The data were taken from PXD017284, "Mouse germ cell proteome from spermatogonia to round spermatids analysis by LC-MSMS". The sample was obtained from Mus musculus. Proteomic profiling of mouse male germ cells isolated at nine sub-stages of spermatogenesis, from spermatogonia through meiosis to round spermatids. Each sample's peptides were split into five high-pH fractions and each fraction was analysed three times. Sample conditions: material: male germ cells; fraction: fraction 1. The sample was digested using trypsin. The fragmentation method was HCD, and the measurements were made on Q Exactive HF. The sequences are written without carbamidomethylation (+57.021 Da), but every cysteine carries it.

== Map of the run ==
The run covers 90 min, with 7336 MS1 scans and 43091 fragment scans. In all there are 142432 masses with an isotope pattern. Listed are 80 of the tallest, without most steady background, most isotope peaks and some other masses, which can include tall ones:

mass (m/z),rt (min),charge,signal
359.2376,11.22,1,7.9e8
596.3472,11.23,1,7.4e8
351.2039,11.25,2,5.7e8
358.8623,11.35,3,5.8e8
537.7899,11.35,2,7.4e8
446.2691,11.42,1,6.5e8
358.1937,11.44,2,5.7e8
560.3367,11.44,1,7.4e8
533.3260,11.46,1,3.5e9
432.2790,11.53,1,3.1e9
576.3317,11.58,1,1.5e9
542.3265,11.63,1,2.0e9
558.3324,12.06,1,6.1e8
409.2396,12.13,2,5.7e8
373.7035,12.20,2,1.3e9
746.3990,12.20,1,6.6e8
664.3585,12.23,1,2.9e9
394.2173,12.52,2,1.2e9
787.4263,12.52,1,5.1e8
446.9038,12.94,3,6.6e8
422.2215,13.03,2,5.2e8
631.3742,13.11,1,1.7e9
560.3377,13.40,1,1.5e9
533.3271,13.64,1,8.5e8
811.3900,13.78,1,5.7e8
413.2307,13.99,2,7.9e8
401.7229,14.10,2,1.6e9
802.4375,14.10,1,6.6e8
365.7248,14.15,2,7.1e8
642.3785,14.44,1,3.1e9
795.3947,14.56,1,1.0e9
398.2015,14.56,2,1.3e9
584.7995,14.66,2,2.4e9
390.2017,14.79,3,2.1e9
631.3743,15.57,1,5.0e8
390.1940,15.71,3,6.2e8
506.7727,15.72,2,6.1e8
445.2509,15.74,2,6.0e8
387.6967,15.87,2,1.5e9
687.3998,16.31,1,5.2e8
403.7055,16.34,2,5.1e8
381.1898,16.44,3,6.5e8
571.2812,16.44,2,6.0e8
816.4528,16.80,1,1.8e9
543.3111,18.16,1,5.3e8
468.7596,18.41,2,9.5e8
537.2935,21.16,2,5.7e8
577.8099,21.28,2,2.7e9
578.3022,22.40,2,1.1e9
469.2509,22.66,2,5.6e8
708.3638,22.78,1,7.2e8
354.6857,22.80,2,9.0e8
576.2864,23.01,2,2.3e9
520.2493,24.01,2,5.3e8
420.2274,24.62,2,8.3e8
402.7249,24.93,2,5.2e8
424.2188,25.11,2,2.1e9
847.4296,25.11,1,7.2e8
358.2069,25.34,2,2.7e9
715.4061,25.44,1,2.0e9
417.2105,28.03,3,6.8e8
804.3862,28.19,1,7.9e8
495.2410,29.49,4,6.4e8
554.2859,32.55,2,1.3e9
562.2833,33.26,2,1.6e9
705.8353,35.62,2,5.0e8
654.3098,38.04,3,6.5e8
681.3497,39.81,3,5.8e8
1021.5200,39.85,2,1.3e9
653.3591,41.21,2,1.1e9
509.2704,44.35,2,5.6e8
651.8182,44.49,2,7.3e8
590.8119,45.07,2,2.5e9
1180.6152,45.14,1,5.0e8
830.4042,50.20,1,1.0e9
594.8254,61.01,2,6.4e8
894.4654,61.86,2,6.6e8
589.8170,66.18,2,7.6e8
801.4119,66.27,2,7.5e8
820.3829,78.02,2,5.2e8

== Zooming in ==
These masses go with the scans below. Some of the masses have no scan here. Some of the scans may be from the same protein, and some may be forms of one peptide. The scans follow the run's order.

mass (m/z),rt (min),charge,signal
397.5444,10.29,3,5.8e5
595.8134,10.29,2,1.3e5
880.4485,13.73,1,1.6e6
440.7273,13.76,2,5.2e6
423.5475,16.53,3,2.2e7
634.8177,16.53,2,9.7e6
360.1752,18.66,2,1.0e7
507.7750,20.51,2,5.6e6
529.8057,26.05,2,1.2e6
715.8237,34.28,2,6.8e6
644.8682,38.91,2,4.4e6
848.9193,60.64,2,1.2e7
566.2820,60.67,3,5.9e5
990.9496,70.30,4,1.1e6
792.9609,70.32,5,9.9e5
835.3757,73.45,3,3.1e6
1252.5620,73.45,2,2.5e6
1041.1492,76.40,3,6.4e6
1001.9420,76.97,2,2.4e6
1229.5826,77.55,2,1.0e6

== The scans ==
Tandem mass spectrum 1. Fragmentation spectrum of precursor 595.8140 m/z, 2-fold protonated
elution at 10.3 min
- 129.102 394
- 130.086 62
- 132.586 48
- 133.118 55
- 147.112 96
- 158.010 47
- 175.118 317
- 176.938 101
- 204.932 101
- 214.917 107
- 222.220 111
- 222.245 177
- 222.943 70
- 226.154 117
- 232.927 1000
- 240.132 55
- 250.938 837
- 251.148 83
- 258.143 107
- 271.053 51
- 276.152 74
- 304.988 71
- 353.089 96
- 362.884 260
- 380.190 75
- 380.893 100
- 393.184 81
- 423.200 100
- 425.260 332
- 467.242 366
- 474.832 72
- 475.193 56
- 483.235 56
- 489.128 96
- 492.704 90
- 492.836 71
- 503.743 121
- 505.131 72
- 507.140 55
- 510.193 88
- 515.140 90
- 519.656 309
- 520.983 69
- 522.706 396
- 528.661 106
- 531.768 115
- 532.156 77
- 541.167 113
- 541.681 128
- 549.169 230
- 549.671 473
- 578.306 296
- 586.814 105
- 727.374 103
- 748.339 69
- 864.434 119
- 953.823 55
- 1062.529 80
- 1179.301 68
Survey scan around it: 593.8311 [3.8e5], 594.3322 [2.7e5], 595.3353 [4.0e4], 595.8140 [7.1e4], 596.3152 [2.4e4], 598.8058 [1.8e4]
Best hit: KPTHLNSHEK 0.90
Source protein: Centromere protein C (Cenpc, P49452)
Annotated peaks:
y1-18 129.10
y1-17 130.09
y1 147.11
b2 226.15
y2-18 258.14
y2 276.15
y8^2 483.24
y9^2 531.77
parent-18^2 586.81
y6 727.37
y7 864.43
y9 1062.53

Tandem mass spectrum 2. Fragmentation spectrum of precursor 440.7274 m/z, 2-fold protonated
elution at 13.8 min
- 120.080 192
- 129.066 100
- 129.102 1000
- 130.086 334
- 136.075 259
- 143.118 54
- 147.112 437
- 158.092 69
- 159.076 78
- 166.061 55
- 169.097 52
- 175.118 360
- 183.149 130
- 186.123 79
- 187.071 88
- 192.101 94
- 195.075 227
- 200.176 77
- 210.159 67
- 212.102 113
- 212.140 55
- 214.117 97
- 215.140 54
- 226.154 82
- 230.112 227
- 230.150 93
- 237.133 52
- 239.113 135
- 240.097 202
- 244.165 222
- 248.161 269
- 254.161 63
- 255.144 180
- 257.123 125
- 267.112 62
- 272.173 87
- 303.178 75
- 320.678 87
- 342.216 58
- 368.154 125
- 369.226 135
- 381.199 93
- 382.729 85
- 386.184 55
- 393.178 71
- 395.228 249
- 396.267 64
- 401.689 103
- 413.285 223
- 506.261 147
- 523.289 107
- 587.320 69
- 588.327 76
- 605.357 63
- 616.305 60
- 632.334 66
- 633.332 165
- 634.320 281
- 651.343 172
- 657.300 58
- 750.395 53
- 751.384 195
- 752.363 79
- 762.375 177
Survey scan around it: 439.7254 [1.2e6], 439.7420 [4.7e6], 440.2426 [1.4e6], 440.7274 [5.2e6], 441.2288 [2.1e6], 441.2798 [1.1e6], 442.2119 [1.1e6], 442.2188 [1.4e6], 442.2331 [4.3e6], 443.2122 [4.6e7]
Best hit: TQQQFTK 0.99
Source protein: Ankyrin repeat and KH domain containing 1 (Ankhd1, E9PUR0)
Annotated peaks:
immonium F 120.08
y1-18 129.10
y1-17 130.09
y1 147.11
b2-18 212.10
b2 230.11
y2-18 230.15
y2 248.16
y6-18^2 381.20
y3 395.23
y4-17 506.26
y4 523.29
y5-18 633.33
y5-17 634.32
y5 651.34
y6-17 762.38

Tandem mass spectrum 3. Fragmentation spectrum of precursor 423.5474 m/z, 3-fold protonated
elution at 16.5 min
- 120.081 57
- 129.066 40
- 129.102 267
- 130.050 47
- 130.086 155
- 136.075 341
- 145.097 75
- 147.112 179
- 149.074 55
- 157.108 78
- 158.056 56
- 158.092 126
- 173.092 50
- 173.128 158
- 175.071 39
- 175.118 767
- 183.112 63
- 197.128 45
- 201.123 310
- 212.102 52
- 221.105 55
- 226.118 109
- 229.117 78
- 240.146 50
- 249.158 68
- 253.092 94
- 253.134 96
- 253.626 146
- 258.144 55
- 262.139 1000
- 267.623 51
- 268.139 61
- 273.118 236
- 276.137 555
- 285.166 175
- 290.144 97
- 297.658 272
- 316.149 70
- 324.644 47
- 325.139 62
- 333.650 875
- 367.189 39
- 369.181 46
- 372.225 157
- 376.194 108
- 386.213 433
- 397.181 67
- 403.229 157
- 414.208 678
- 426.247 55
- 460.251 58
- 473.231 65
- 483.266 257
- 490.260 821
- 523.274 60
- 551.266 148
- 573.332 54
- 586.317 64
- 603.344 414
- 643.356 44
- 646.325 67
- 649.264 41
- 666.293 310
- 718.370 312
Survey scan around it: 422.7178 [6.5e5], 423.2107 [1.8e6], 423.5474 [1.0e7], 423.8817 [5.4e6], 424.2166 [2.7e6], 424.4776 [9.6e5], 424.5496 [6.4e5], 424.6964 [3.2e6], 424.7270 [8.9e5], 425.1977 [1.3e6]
Best hit: RQEHDISLDR 0.99
Source protein: Symplekin (Sympk, Q80X82)
Annotated peaks:
y1-18 157.11
y1-17 158.09
int IS-28 173.13
y1 175.12
int IS-18 183.11
int IS 201.12
int DI 229.12
int HD 253.09
b4-17^2 267.62
b2-17 268.14
y2-17 273.12
b4^2 276.14
b2 285.17
y2 290.14
int DIS 316.15
b5-18^2 324.64
b5-17^2 325.14
b5^2 333.65
a3 386.21
b3-17 397.18
y3 403.23
b3 414.21
y4-17 473.23
y4 490.26
a4 523.27
b4 551.27
y5-17 586.32
y5 603.34
b5-17 649.26
b5 666.29
y6 718.37

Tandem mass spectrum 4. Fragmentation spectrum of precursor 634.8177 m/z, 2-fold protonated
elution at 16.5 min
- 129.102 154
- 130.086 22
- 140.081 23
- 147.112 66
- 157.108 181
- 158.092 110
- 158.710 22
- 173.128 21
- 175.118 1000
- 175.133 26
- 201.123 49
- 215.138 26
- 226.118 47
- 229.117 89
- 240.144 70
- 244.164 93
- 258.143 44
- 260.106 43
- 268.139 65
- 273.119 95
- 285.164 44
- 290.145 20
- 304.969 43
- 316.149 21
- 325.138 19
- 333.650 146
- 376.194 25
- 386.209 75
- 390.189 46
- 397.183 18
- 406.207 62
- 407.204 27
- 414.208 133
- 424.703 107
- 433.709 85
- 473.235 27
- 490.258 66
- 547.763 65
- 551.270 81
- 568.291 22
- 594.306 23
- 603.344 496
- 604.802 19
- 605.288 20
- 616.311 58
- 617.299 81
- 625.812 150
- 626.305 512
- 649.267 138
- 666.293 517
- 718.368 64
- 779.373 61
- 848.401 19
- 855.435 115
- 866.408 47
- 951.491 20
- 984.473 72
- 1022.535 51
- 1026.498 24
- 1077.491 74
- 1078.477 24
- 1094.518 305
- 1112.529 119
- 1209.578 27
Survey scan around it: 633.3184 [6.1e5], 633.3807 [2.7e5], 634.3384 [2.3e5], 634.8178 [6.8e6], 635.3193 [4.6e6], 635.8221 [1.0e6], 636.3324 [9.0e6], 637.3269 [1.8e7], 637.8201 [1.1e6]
Same neutral mass as scan 3, in a different charge state and at about the same time. Recurring here: scan 3's b4, b5, b5^2, y1, y2, y4, y5 and y6.
Best hit: RQEHDISLDR 0.99
Source protein: Symplekin (Sympk, Q80X82)
Annotated peaks:
y1-18 157.11
y1-17 158.09
int IS-28 173.13
y1 175.12
int IS 201.12
int DI 229.12
b2-17 268.14
y2-17 273.12
b2 285.16
y2 290.15
int DIS 316.15
b5-17^2 325.14
b5^2 333.65
a3 386.21
b6^2 390.19
b3-17 397.18
b3 414.21
b7-18^2 424.70
b7^2 433.71
y4-17 473.24
y4 490.26
b9^2 547.76
b4 551.27
y5 603.34
parent-18^2 625.81
parent-17^2 626.31
b5-17 649.27
b5 666.29
y6 718.37
b6 779.37
b7-18 848.40
y7 855.44
b7 866.41
y8 984.47
b9-17 1077.49
b9 1094.52
y9 1112.53

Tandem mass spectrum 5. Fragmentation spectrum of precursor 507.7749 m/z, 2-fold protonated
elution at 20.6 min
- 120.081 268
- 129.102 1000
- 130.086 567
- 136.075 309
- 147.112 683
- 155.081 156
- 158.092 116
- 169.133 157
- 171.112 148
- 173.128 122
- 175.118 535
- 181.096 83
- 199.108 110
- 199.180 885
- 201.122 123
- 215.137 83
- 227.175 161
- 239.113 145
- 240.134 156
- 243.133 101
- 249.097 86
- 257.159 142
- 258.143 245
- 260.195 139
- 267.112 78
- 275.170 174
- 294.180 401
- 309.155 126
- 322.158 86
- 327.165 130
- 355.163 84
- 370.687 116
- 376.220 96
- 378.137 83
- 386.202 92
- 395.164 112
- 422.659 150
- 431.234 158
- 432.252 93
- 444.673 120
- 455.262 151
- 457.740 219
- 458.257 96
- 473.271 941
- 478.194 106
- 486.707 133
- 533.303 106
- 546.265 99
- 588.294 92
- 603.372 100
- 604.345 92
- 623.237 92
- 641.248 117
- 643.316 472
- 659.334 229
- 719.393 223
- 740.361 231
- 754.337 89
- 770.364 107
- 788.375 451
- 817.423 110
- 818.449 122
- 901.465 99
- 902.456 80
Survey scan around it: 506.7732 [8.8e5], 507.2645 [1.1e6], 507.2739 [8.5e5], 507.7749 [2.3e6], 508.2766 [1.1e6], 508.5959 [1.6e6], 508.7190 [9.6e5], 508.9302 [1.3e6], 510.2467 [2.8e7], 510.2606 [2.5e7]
Best hit: IIEADPTQK 0.99
Source protein: Centromere protein C (Cenpc, P49452)
Annotated peaks:
y1-18 129.10
y1-17 130.09
y1 147.11
a2 199.18
b2 227.18
y2-18 257.16
y2-17 258.14
y2 275.17
int PTQ-18 309.16
int PTQ 327.17
y3 376.22
y4-18 455.26
y4 473.27
y5 588.29
y6 659.33
y7-18 770.36
y7 788.38
y8 901.47

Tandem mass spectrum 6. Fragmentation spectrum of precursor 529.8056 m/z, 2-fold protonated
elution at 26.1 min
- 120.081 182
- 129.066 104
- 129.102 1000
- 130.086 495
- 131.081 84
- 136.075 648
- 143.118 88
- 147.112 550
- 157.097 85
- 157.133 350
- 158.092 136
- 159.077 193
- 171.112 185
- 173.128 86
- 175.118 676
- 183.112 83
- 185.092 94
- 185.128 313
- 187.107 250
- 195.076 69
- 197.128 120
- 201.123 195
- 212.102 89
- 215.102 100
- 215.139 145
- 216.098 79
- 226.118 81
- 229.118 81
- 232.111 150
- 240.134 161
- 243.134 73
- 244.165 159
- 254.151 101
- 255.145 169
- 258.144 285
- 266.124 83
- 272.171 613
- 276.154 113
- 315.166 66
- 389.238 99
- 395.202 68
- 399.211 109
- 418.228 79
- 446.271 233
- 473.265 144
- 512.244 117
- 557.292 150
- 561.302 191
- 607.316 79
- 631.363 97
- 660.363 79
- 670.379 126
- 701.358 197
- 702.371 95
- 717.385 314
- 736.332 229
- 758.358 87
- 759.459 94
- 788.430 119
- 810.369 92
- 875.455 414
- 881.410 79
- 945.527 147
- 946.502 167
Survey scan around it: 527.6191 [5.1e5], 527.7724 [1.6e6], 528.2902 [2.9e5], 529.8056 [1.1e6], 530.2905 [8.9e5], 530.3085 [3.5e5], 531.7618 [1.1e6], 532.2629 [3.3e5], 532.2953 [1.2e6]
Best hit: LGEKEILEK 0.99
Source protein: Actin-histidine N-methyltransferase (Setd3, Q91WC0)
Annotated peaks:
y1-18 129.10
y1-17 130.09
a2 143.12
y1 147.11
b2 171.11
y2-18 258.14
y2 276.15
int GEK 315.17
y3 389.24
y8^2 473.27
b5 557.29
y5 631.36
b6 670.38
y6 759.46
y8 945.53
Likely interfering peptide: LASAGVDTAVR (2+), giving y1 175.12, b2 185.13, y4 446.27, y6 660.36, y7 717.39, y8 788.43, y9 875.46

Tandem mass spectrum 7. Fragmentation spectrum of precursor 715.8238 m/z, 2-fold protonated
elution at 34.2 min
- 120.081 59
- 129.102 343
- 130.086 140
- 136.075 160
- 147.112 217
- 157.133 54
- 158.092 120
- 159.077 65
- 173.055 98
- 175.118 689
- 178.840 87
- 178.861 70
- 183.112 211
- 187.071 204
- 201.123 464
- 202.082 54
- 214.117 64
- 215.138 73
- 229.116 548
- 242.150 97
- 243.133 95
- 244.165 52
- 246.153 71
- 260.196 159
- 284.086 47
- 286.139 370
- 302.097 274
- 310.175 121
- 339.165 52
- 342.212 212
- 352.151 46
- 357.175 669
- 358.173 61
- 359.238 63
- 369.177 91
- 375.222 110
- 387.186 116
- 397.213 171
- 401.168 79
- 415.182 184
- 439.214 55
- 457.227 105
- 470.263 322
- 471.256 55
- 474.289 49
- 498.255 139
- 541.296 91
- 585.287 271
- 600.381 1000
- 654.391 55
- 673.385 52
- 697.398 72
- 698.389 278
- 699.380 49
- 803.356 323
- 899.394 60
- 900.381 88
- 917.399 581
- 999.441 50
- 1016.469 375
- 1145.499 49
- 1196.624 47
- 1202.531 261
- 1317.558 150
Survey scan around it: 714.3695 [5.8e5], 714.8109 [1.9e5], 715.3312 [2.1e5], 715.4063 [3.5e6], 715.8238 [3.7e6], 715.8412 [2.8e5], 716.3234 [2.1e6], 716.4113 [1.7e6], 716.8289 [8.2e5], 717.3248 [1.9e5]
Best hit: LDGEVNSMSTSYK 0.99
Source protein: Ankyrin repeat and KH domain containing 1 (Ankhd1, E9PUR0)
Annotated peaks:
y1-18 129.10
y1-17 130.09
immonium Y 136.08
y1 147.11
int GE-28 159.08
int DG 173.06
int GE 187.07
a2 201.12
int NS 202.08
int VN 214.12
b2 229.12
int DGE-18 284.09
b3 286.14
int DGE 302.10
y2 310.18
int TSY 352.15
a4 387.19
int DGEV 401.17
b4 415.18
y4 498.26
y5 585.29
y7 803.36
y8-18 899.39
y8-17 900.38
y8 917.40
y9-17 999.44
y9 1016.47
y11 1202.53
y12 1317.56

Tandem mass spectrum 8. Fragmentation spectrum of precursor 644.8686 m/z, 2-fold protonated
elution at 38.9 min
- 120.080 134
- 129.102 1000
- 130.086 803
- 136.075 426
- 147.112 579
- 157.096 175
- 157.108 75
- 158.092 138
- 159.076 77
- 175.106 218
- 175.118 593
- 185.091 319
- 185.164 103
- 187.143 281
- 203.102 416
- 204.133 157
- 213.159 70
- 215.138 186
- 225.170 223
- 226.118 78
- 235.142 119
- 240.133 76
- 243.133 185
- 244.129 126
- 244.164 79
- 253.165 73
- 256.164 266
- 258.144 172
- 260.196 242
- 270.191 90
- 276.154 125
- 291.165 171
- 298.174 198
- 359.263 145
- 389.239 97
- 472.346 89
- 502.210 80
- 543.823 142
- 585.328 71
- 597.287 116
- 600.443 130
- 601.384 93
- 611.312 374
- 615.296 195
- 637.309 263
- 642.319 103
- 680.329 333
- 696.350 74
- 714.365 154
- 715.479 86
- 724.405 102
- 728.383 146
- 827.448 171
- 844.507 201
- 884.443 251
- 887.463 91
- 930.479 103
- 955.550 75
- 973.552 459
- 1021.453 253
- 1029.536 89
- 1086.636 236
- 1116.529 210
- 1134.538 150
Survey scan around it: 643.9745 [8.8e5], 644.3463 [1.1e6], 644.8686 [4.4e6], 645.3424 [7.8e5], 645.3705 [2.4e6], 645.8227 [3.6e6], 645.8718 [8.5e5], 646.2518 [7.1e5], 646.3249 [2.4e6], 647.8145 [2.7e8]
Best hit: TTIEEDKIVLK 0.99
Source protein: Actin-histidine N-methyltransferase (Setd3, Q91WC0)
Annotated peaks:
y1-18 129.10
y1-17 130.09
y1 147.11
a2 175.11
b2-18 185.09
b2 203.10
y2 260.20
b3-18 298.17
y3 359.26
y4 472.35
int EEDK 502.21
y9^2 543.82
y5 600.44
y7 844.51
b8 930.48
y8-18 955.55
y8 973.55
b9 1029.54
y9 1086.64

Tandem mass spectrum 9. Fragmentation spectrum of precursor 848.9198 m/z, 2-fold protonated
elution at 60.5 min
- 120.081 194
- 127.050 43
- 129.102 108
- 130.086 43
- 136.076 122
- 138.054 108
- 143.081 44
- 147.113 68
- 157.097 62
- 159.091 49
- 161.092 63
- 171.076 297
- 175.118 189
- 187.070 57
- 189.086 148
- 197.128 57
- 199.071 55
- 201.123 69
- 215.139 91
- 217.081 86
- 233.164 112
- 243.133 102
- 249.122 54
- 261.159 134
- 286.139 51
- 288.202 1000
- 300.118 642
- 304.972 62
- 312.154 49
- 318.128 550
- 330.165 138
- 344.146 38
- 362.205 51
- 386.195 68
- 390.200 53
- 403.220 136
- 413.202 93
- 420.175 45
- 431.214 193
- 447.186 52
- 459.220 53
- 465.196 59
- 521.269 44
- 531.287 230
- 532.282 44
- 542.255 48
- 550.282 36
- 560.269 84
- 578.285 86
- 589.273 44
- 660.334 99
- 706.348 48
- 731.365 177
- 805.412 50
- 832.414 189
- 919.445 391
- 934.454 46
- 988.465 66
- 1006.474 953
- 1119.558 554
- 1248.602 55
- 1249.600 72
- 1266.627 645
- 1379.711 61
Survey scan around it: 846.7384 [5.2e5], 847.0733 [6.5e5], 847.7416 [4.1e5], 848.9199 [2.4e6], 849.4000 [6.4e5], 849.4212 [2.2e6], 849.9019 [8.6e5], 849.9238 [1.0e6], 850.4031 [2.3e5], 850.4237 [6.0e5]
Best hit: TSEIFLSSTAEGADLR 0.99
Source protein: Ankyrin repeat and KH domain containing 1 (Ankhd1, E9PUR0)
Annotated peaks:
immonium F 120.08
a2 161.09
b2-18 171.08
y1 175.12
int EG 187.07
b2 189.09
int SE-18 199.07
int LS 201.12
int EI-28 215.14
int SE 217.08
int IF-28 233.16
int EI 243.13
int IF 261.16
y2 288.20
b3-18 300.12
int SEI-18 312.15
b3 318.13
int SEI 330.17
int EIF 390.20
a4 403.22
b4-18 413.20
b4 431.21
y5 531.29
a5 550.28
b5-18 560.27
b5 578.29
y6 660.33
y7 731.37
y8 832.41
y9 919.45
y10-18 988.47
y10 1006.47
y11 1119.56
y12-17 1249.60
y12 1266.63
y13 1379.71
Likely interfering peptide: VGEYSDLEVNASWTK (2+), giving y1 147.11, b2 157.10, b3 286.14, y4 521.27, y6 706.35, y7 805.41, y8 934.45

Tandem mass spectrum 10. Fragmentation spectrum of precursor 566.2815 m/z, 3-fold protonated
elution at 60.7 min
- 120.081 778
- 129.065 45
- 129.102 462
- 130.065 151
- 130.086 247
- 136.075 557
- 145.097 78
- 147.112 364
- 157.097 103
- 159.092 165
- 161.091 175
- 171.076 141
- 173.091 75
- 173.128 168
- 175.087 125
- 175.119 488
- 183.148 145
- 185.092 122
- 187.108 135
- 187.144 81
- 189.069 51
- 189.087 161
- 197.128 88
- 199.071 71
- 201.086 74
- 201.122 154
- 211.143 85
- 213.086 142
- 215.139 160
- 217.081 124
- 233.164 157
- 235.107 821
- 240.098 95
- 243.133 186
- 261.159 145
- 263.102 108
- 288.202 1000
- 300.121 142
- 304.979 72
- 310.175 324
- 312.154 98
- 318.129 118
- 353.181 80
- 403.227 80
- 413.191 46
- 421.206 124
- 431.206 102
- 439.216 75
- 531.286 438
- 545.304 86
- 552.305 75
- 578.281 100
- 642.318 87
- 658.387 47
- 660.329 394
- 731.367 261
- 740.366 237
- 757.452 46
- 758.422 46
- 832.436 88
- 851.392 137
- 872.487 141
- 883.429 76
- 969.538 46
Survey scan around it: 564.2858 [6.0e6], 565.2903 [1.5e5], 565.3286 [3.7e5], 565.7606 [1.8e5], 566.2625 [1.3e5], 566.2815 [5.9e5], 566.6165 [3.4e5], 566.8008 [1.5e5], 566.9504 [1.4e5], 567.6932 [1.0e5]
Same neutral mass as scan 9, at another charge and at about the same time. Shared peaks include scan 9's b2, b3, b5, y1, y2, y5, y6 and y7.
Best hit: TSEIFLSSTAEGADLR 0.99
Source protein: Ankyrin repeat and KH domain containing 1 (Ankhd1, E9PUR0)
Annotated peaks:
immonium F 120.08
a2 161.09
b2-18 171.08
y1 175.12
b2 189.09
y2 288.20
b3-18 300.12
b3 318.13
y3 403.23
y5 531.29
b5 578.28
y6-18 642.32
y6 660.33
y7 731.37

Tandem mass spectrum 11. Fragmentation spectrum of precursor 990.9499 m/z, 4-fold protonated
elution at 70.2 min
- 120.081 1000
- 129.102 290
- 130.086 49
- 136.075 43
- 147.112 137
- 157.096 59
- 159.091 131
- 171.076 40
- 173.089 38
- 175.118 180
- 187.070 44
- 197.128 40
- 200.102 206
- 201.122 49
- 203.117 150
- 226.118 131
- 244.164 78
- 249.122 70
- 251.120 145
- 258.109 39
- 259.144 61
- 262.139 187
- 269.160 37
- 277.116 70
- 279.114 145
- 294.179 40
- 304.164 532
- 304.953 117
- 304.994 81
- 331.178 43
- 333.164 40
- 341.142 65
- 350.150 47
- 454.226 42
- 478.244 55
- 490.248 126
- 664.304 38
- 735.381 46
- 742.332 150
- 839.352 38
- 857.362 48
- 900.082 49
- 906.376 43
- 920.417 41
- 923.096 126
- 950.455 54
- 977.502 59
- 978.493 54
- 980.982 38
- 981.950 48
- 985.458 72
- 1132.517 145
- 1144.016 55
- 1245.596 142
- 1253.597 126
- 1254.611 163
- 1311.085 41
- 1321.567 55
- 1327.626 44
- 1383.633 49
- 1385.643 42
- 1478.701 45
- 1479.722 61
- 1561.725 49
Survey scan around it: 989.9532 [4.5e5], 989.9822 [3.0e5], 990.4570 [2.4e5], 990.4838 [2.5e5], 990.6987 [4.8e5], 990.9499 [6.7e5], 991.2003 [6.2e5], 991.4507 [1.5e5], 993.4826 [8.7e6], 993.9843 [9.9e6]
Best hit: GVFMAGEEDGSLPQDHSSESPQLDTVLFKDHDIDDK via the M+2 peak 0.90
Source protein: Ankyrin repeat and KH domain containing 1 (Ankhd1, E9PUR0)
Annotated peaks:
immonium F 120.08
a2 129.10
y1-17 130.09
y1 147.11
b2 157.10
int GE 187.07
int SL 201.12
int PQ 226.12
int FM-28 251.12
int AGE 258.11
y2 262.14
int FM 279.11
b3 304.16
int PQD 341.14
int FMA 350.15
int LPQD 454.23
y4 490.25
y6 742.33
y7-18 839.35
y7 857.36
y8 985.46
y9 1132.52
y10 1245.60
y24^2 1383.63

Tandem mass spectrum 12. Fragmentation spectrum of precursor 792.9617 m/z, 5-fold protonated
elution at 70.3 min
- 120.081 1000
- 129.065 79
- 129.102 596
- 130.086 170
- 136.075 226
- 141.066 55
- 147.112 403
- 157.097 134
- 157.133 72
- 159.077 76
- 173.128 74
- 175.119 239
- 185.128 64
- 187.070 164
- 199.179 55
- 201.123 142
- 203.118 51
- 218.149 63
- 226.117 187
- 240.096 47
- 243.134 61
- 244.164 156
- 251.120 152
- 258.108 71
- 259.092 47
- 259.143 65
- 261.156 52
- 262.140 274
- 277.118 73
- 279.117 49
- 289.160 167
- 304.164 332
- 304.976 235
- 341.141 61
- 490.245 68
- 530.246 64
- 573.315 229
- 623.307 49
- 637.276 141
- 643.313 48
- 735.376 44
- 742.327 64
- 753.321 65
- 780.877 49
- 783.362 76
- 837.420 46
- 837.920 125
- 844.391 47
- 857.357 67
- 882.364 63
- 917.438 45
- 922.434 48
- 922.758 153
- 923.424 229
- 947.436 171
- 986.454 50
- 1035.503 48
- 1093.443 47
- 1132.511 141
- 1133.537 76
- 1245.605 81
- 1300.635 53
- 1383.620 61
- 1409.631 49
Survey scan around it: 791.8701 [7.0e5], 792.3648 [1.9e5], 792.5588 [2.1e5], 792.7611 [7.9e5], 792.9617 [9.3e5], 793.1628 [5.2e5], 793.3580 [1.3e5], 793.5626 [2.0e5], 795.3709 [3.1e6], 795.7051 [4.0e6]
Best hit: GVFMAGEEDGSLPQDHSSESPQLDTVLFKDHDIDDK via the M+2 peak 0.90
Source protein: Ankyrin repeat and KH domain containing 1 (Ankhd1, E9PUR0)
Annotated peaks:
immonium F 120.08
int AG 129.07
a2 129.10
y1-17 130.09
y1 147.11
b2 157.10
int GE-28 159.08
int SL-28 173.13
int GE 187.07
int SL 201.12
int PQ 226.12
int AGE-18 240.10
int FM-28 251.12
int AGE 258.11
int EE 259.09
int LF 261.16
y2 262.14
int FM 279.12
b3 304.16
int PQD 341.14
y4 490.25
y10^2 623.31
y6 742.33
y13^2 780.88
y14^2 837.42
y14^2 13C 837.92
y7 857.36
y24^3 922.76
y9 1132.51
y10 1245.61
y24^2 1383.62

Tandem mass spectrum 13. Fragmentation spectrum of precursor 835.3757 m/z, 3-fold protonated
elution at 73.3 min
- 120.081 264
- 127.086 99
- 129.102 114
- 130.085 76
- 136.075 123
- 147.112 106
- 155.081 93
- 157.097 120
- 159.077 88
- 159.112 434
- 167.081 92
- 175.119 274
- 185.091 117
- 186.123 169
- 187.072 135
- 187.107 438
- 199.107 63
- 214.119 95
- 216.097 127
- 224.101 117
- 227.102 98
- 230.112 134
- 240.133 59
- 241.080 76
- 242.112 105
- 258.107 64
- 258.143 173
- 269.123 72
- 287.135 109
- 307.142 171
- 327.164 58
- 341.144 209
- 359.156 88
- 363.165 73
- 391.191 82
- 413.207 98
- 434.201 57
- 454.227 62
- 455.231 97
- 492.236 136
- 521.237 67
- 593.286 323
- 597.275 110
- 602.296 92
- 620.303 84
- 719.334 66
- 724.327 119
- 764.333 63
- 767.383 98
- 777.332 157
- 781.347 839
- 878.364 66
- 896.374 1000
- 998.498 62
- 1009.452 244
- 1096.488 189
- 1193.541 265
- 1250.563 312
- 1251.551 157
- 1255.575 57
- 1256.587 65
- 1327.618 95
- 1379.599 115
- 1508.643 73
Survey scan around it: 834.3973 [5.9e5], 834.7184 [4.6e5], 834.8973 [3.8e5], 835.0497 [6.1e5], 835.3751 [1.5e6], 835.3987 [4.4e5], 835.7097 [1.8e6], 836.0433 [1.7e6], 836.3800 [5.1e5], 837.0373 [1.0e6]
Best hit: SVASQFFTQEEGPSIDGMTTSER 0.99
Source protein: Symplekin (Sympk, Q80X82)
Annotated peaks:
immonium F 120.08
int GP-28 127.09
int GP 155.08
int PS-28 157.10
int AS 159.08
a2 159.11
int PS-18 167.08
y1 175.12
int PS 185.09
int EG 187.07
b2 187.11
int SQ 216.10
int GPS-18 224.10
int TQ 230.11
b3-18 240.13
int GPS 242.11
int QE 258.11
b3 258.14
y2-17 287.14
b4-18 327.16
int TQE-18 341.14
int TQE 359.16
int SQF 363.17
y3 391.19
int ASQF 434.20
y4 492.24
y5 593.29
y11^2 597.28
b6-18 602.30
b6 620.30
y6 724.33
y7 781.35
y8-18 878.36
y8 896.37
y9 1009.45
y10 1096.49
y11 1193.54
y12 1250.56
y13 1379.60
y14 1508.64

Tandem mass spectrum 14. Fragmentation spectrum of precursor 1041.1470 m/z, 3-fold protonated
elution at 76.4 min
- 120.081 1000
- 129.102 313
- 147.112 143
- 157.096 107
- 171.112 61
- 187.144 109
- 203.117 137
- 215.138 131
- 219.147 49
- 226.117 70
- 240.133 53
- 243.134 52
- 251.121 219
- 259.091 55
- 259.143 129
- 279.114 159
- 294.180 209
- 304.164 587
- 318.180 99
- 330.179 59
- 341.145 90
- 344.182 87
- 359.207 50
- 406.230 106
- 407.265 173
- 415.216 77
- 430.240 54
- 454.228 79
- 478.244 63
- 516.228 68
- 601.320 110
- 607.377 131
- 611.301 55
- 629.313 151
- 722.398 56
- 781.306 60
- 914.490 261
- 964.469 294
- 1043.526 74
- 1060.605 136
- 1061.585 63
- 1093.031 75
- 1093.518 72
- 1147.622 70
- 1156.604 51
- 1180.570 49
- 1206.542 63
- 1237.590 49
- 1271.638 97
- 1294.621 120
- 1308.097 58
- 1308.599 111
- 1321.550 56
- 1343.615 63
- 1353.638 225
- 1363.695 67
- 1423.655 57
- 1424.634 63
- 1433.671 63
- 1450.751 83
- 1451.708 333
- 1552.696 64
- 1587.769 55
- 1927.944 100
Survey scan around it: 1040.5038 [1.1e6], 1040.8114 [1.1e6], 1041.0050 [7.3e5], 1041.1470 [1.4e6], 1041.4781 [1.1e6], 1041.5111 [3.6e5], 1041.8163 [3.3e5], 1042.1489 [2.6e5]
Best hit: GVFMAGEEDGSLPQDHSSESPQLDTVLFK via the M+1 peak 0.99
Source protein: Ankyrin repeat and KH domain containing 1 (Ankhd1, E9PUR0)
Annotated peaks:
immonium F 120.08
a2 129.10
y1 147.11
b2 157.10
int PQ 226.12
int FM-28 251.12
int EE 259.09
int FM 279.11
y2 294.18
b3 304.16
int PQD 341.15
y3 407.27
int LPQD 454.23
y5 607.38
y6 722.40
y17^2 964.47
y9 1060.61
y20^2 1093.03
y10 1147.62
y22-17^2 1206.54
y24^2 1308.10
y24^2 13C 1308.60
y25^2 1343.62
y12 1363.70
y13 1450.75
y14 1587.77
y17 1927.94

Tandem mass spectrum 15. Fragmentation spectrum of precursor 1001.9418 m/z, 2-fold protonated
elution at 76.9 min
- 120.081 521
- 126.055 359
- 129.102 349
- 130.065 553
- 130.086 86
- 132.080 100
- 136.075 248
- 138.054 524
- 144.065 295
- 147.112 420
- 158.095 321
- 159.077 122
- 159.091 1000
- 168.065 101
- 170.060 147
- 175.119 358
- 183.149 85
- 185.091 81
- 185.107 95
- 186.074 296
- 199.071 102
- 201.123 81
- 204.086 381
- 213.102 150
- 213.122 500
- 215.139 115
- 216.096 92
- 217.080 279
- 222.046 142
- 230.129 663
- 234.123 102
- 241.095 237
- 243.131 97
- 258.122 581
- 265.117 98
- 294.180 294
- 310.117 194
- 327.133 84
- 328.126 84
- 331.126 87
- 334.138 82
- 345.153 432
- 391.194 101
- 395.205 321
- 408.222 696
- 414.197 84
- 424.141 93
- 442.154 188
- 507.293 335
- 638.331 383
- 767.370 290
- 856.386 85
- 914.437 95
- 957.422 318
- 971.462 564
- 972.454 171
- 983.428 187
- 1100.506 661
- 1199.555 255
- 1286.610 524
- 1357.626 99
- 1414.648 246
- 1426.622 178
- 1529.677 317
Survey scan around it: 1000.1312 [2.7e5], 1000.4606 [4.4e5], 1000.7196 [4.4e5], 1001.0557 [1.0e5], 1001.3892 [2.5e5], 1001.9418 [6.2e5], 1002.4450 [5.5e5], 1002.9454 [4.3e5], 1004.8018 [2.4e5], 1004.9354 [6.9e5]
Best hit: WASEN[Deamidated]GASVEGFEMVNFK 0.99
Source protein: Actin-histidine N-methyltransferase (Setd3, Q91WC0)
Annotated peaks:
immonium F 120.08
y1-18 129.10
y1-17 130.09
y1 147.11
int AS 159.08
immonium W 159.09
int SE-18 199.07
int GAS 216.10
int SE 217.08
a2 230.13
b2 258.12
y2 294.18
int N[Deamidated]GAS 331.13
int EGF 334.14
b3 345.15
y3-17 391.19
y3 408.22
y4 507.29
y5 638.33
y6 767.37
y7 914.44
y8 971.46
y9 1100.51
y10 1199.56
y11 1286.61
y12 1357.63
y13 1414.65
y14 1529.68

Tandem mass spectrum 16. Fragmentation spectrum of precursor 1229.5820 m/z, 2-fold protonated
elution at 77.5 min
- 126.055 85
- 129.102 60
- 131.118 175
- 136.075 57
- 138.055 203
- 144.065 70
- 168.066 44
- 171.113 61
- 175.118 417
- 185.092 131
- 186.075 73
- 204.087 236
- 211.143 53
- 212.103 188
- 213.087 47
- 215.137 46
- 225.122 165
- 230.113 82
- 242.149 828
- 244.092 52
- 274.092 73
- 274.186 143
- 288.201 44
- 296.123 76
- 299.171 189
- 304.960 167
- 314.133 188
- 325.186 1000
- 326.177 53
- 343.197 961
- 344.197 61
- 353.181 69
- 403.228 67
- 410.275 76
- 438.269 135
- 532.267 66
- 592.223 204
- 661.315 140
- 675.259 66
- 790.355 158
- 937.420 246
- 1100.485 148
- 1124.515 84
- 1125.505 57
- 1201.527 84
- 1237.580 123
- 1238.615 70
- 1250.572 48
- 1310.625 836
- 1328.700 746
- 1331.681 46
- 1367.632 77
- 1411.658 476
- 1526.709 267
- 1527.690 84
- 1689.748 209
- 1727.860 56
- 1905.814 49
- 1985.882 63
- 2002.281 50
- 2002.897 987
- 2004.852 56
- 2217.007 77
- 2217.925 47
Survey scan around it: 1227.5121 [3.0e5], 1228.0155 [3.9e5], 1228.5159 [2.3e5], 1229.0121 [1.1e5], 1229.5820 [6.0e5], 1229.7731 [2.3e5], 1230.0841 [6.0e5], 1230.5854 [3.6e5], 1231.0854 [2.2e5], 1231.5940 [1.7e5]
Best hit: IQTLPSEYDTPLYFEEEEVR 0.99
Source protein: Actin-histidine N-methyltransferase (Setd3, Q91WC0)
Annotated peaks:
immonium Y 136.08
y1 175.12
int PS 185.09
int LP 211.14
int QT-18 212.10
int TL 215.14
b2-17 225.12
int QT 230.11
b2 242.15
y2 274.19
int PSE-18 296.12
int PSE 314.13
b3-18 325.19
b3-17 326.18
b3 343.20
y3 403.23
b4-18 438.27
y4 532.27
int PSEYD 592.22
y5 661.32
y6 790.36
y7 937.42
y8 1100.49
y10 1310.63
y11 1411.66
y12 1526.71
y13 1689.75
y15 1905.81
y16-17 1985.88
y16 2002.90
y18 2217.01

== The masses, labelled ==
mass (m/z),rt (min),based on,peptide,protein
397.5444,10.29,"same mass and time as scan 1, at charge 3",KPTHLNSHEK,Cenpc
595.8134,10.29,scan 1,KPTHLNSHEK,Cenpc
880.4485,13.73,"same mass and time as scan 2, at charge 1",TQQQFTK,Ankhd1
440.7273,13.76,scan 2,TQQQFTK,Ankhd1
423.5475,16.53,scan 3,RQEHDISLDR,Sympk
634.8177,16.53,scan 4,RQEHDISLDR,Sympk
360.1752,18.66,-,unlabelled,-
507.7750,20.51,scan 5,IIEADPTQK,Cenpc
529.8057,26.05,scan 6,LGEKEILEK,Setd3
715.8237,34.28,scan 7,LDGEVNSMSTSYK,Ankhd1
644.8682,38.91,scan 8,TTIEEDKIVLK,Setd3
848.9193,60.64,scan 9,TSEIFLSSTAEGADLR,Ankhd1
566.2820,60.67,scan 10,TSEIFLSSTAEGADLR,Ankhd1
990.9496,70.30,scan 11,GVFMAGEEDGSLPQDHSSESPQLDTVLFKDHDIDDK via the M+2 peak,Ankhd1
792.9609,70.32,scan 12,GVFMAGEEDGSLPQDHSSESPQLDTVLFKDHDIDDK via the M+2 peak,Ankhd1
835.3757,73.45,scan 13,SVASQFFTQEEGPSIDGMTTSER,Sympk
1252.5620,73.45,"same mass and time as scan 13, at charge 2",SVASQFFTQEEGPSIDGMTTSER,Sympk
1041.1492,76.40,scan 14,GVFMAGEEDGSLPQDHSSESPQLDTVLFK via the M+1 peak,Ankhd1
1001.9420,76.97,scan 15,WASEN[Deamidated]GASVEGFEMVNFK,Setd3
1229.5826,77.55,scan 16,IQTLPSEYDTPLYFEEEEVR,Setd3

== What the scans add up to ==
- Scans 1 and 5: 2 peptides of Centromere protein C (Cenpc, P49452). These scans cover residues 584-592 and 761-770 of its 906 residues.
- Scans 2, 7, 9, 10, 11, 12 and 14: 5 peptides of Ankyrin repeat and KH domain containing 1 (Ankhd1, E9PUR0). These scans cover residues 124-139, 852-858, 880-915 and 1651-1663 of its 2548 residues.
- Scans 3, 4 and 13: 2 peptides of Symplekin (Sympk, Q80X82). These scans cover residues 13-35 and 206-215 of its 1288 residues.
- Scans 6, 8, 15 and 16: 4 peptides of Actin-histidine N-methyltransferase (Setd3, Q91WC0). These scans cover residues 85-102, 176-195, 443-453 and 469-477 of its 594 residues.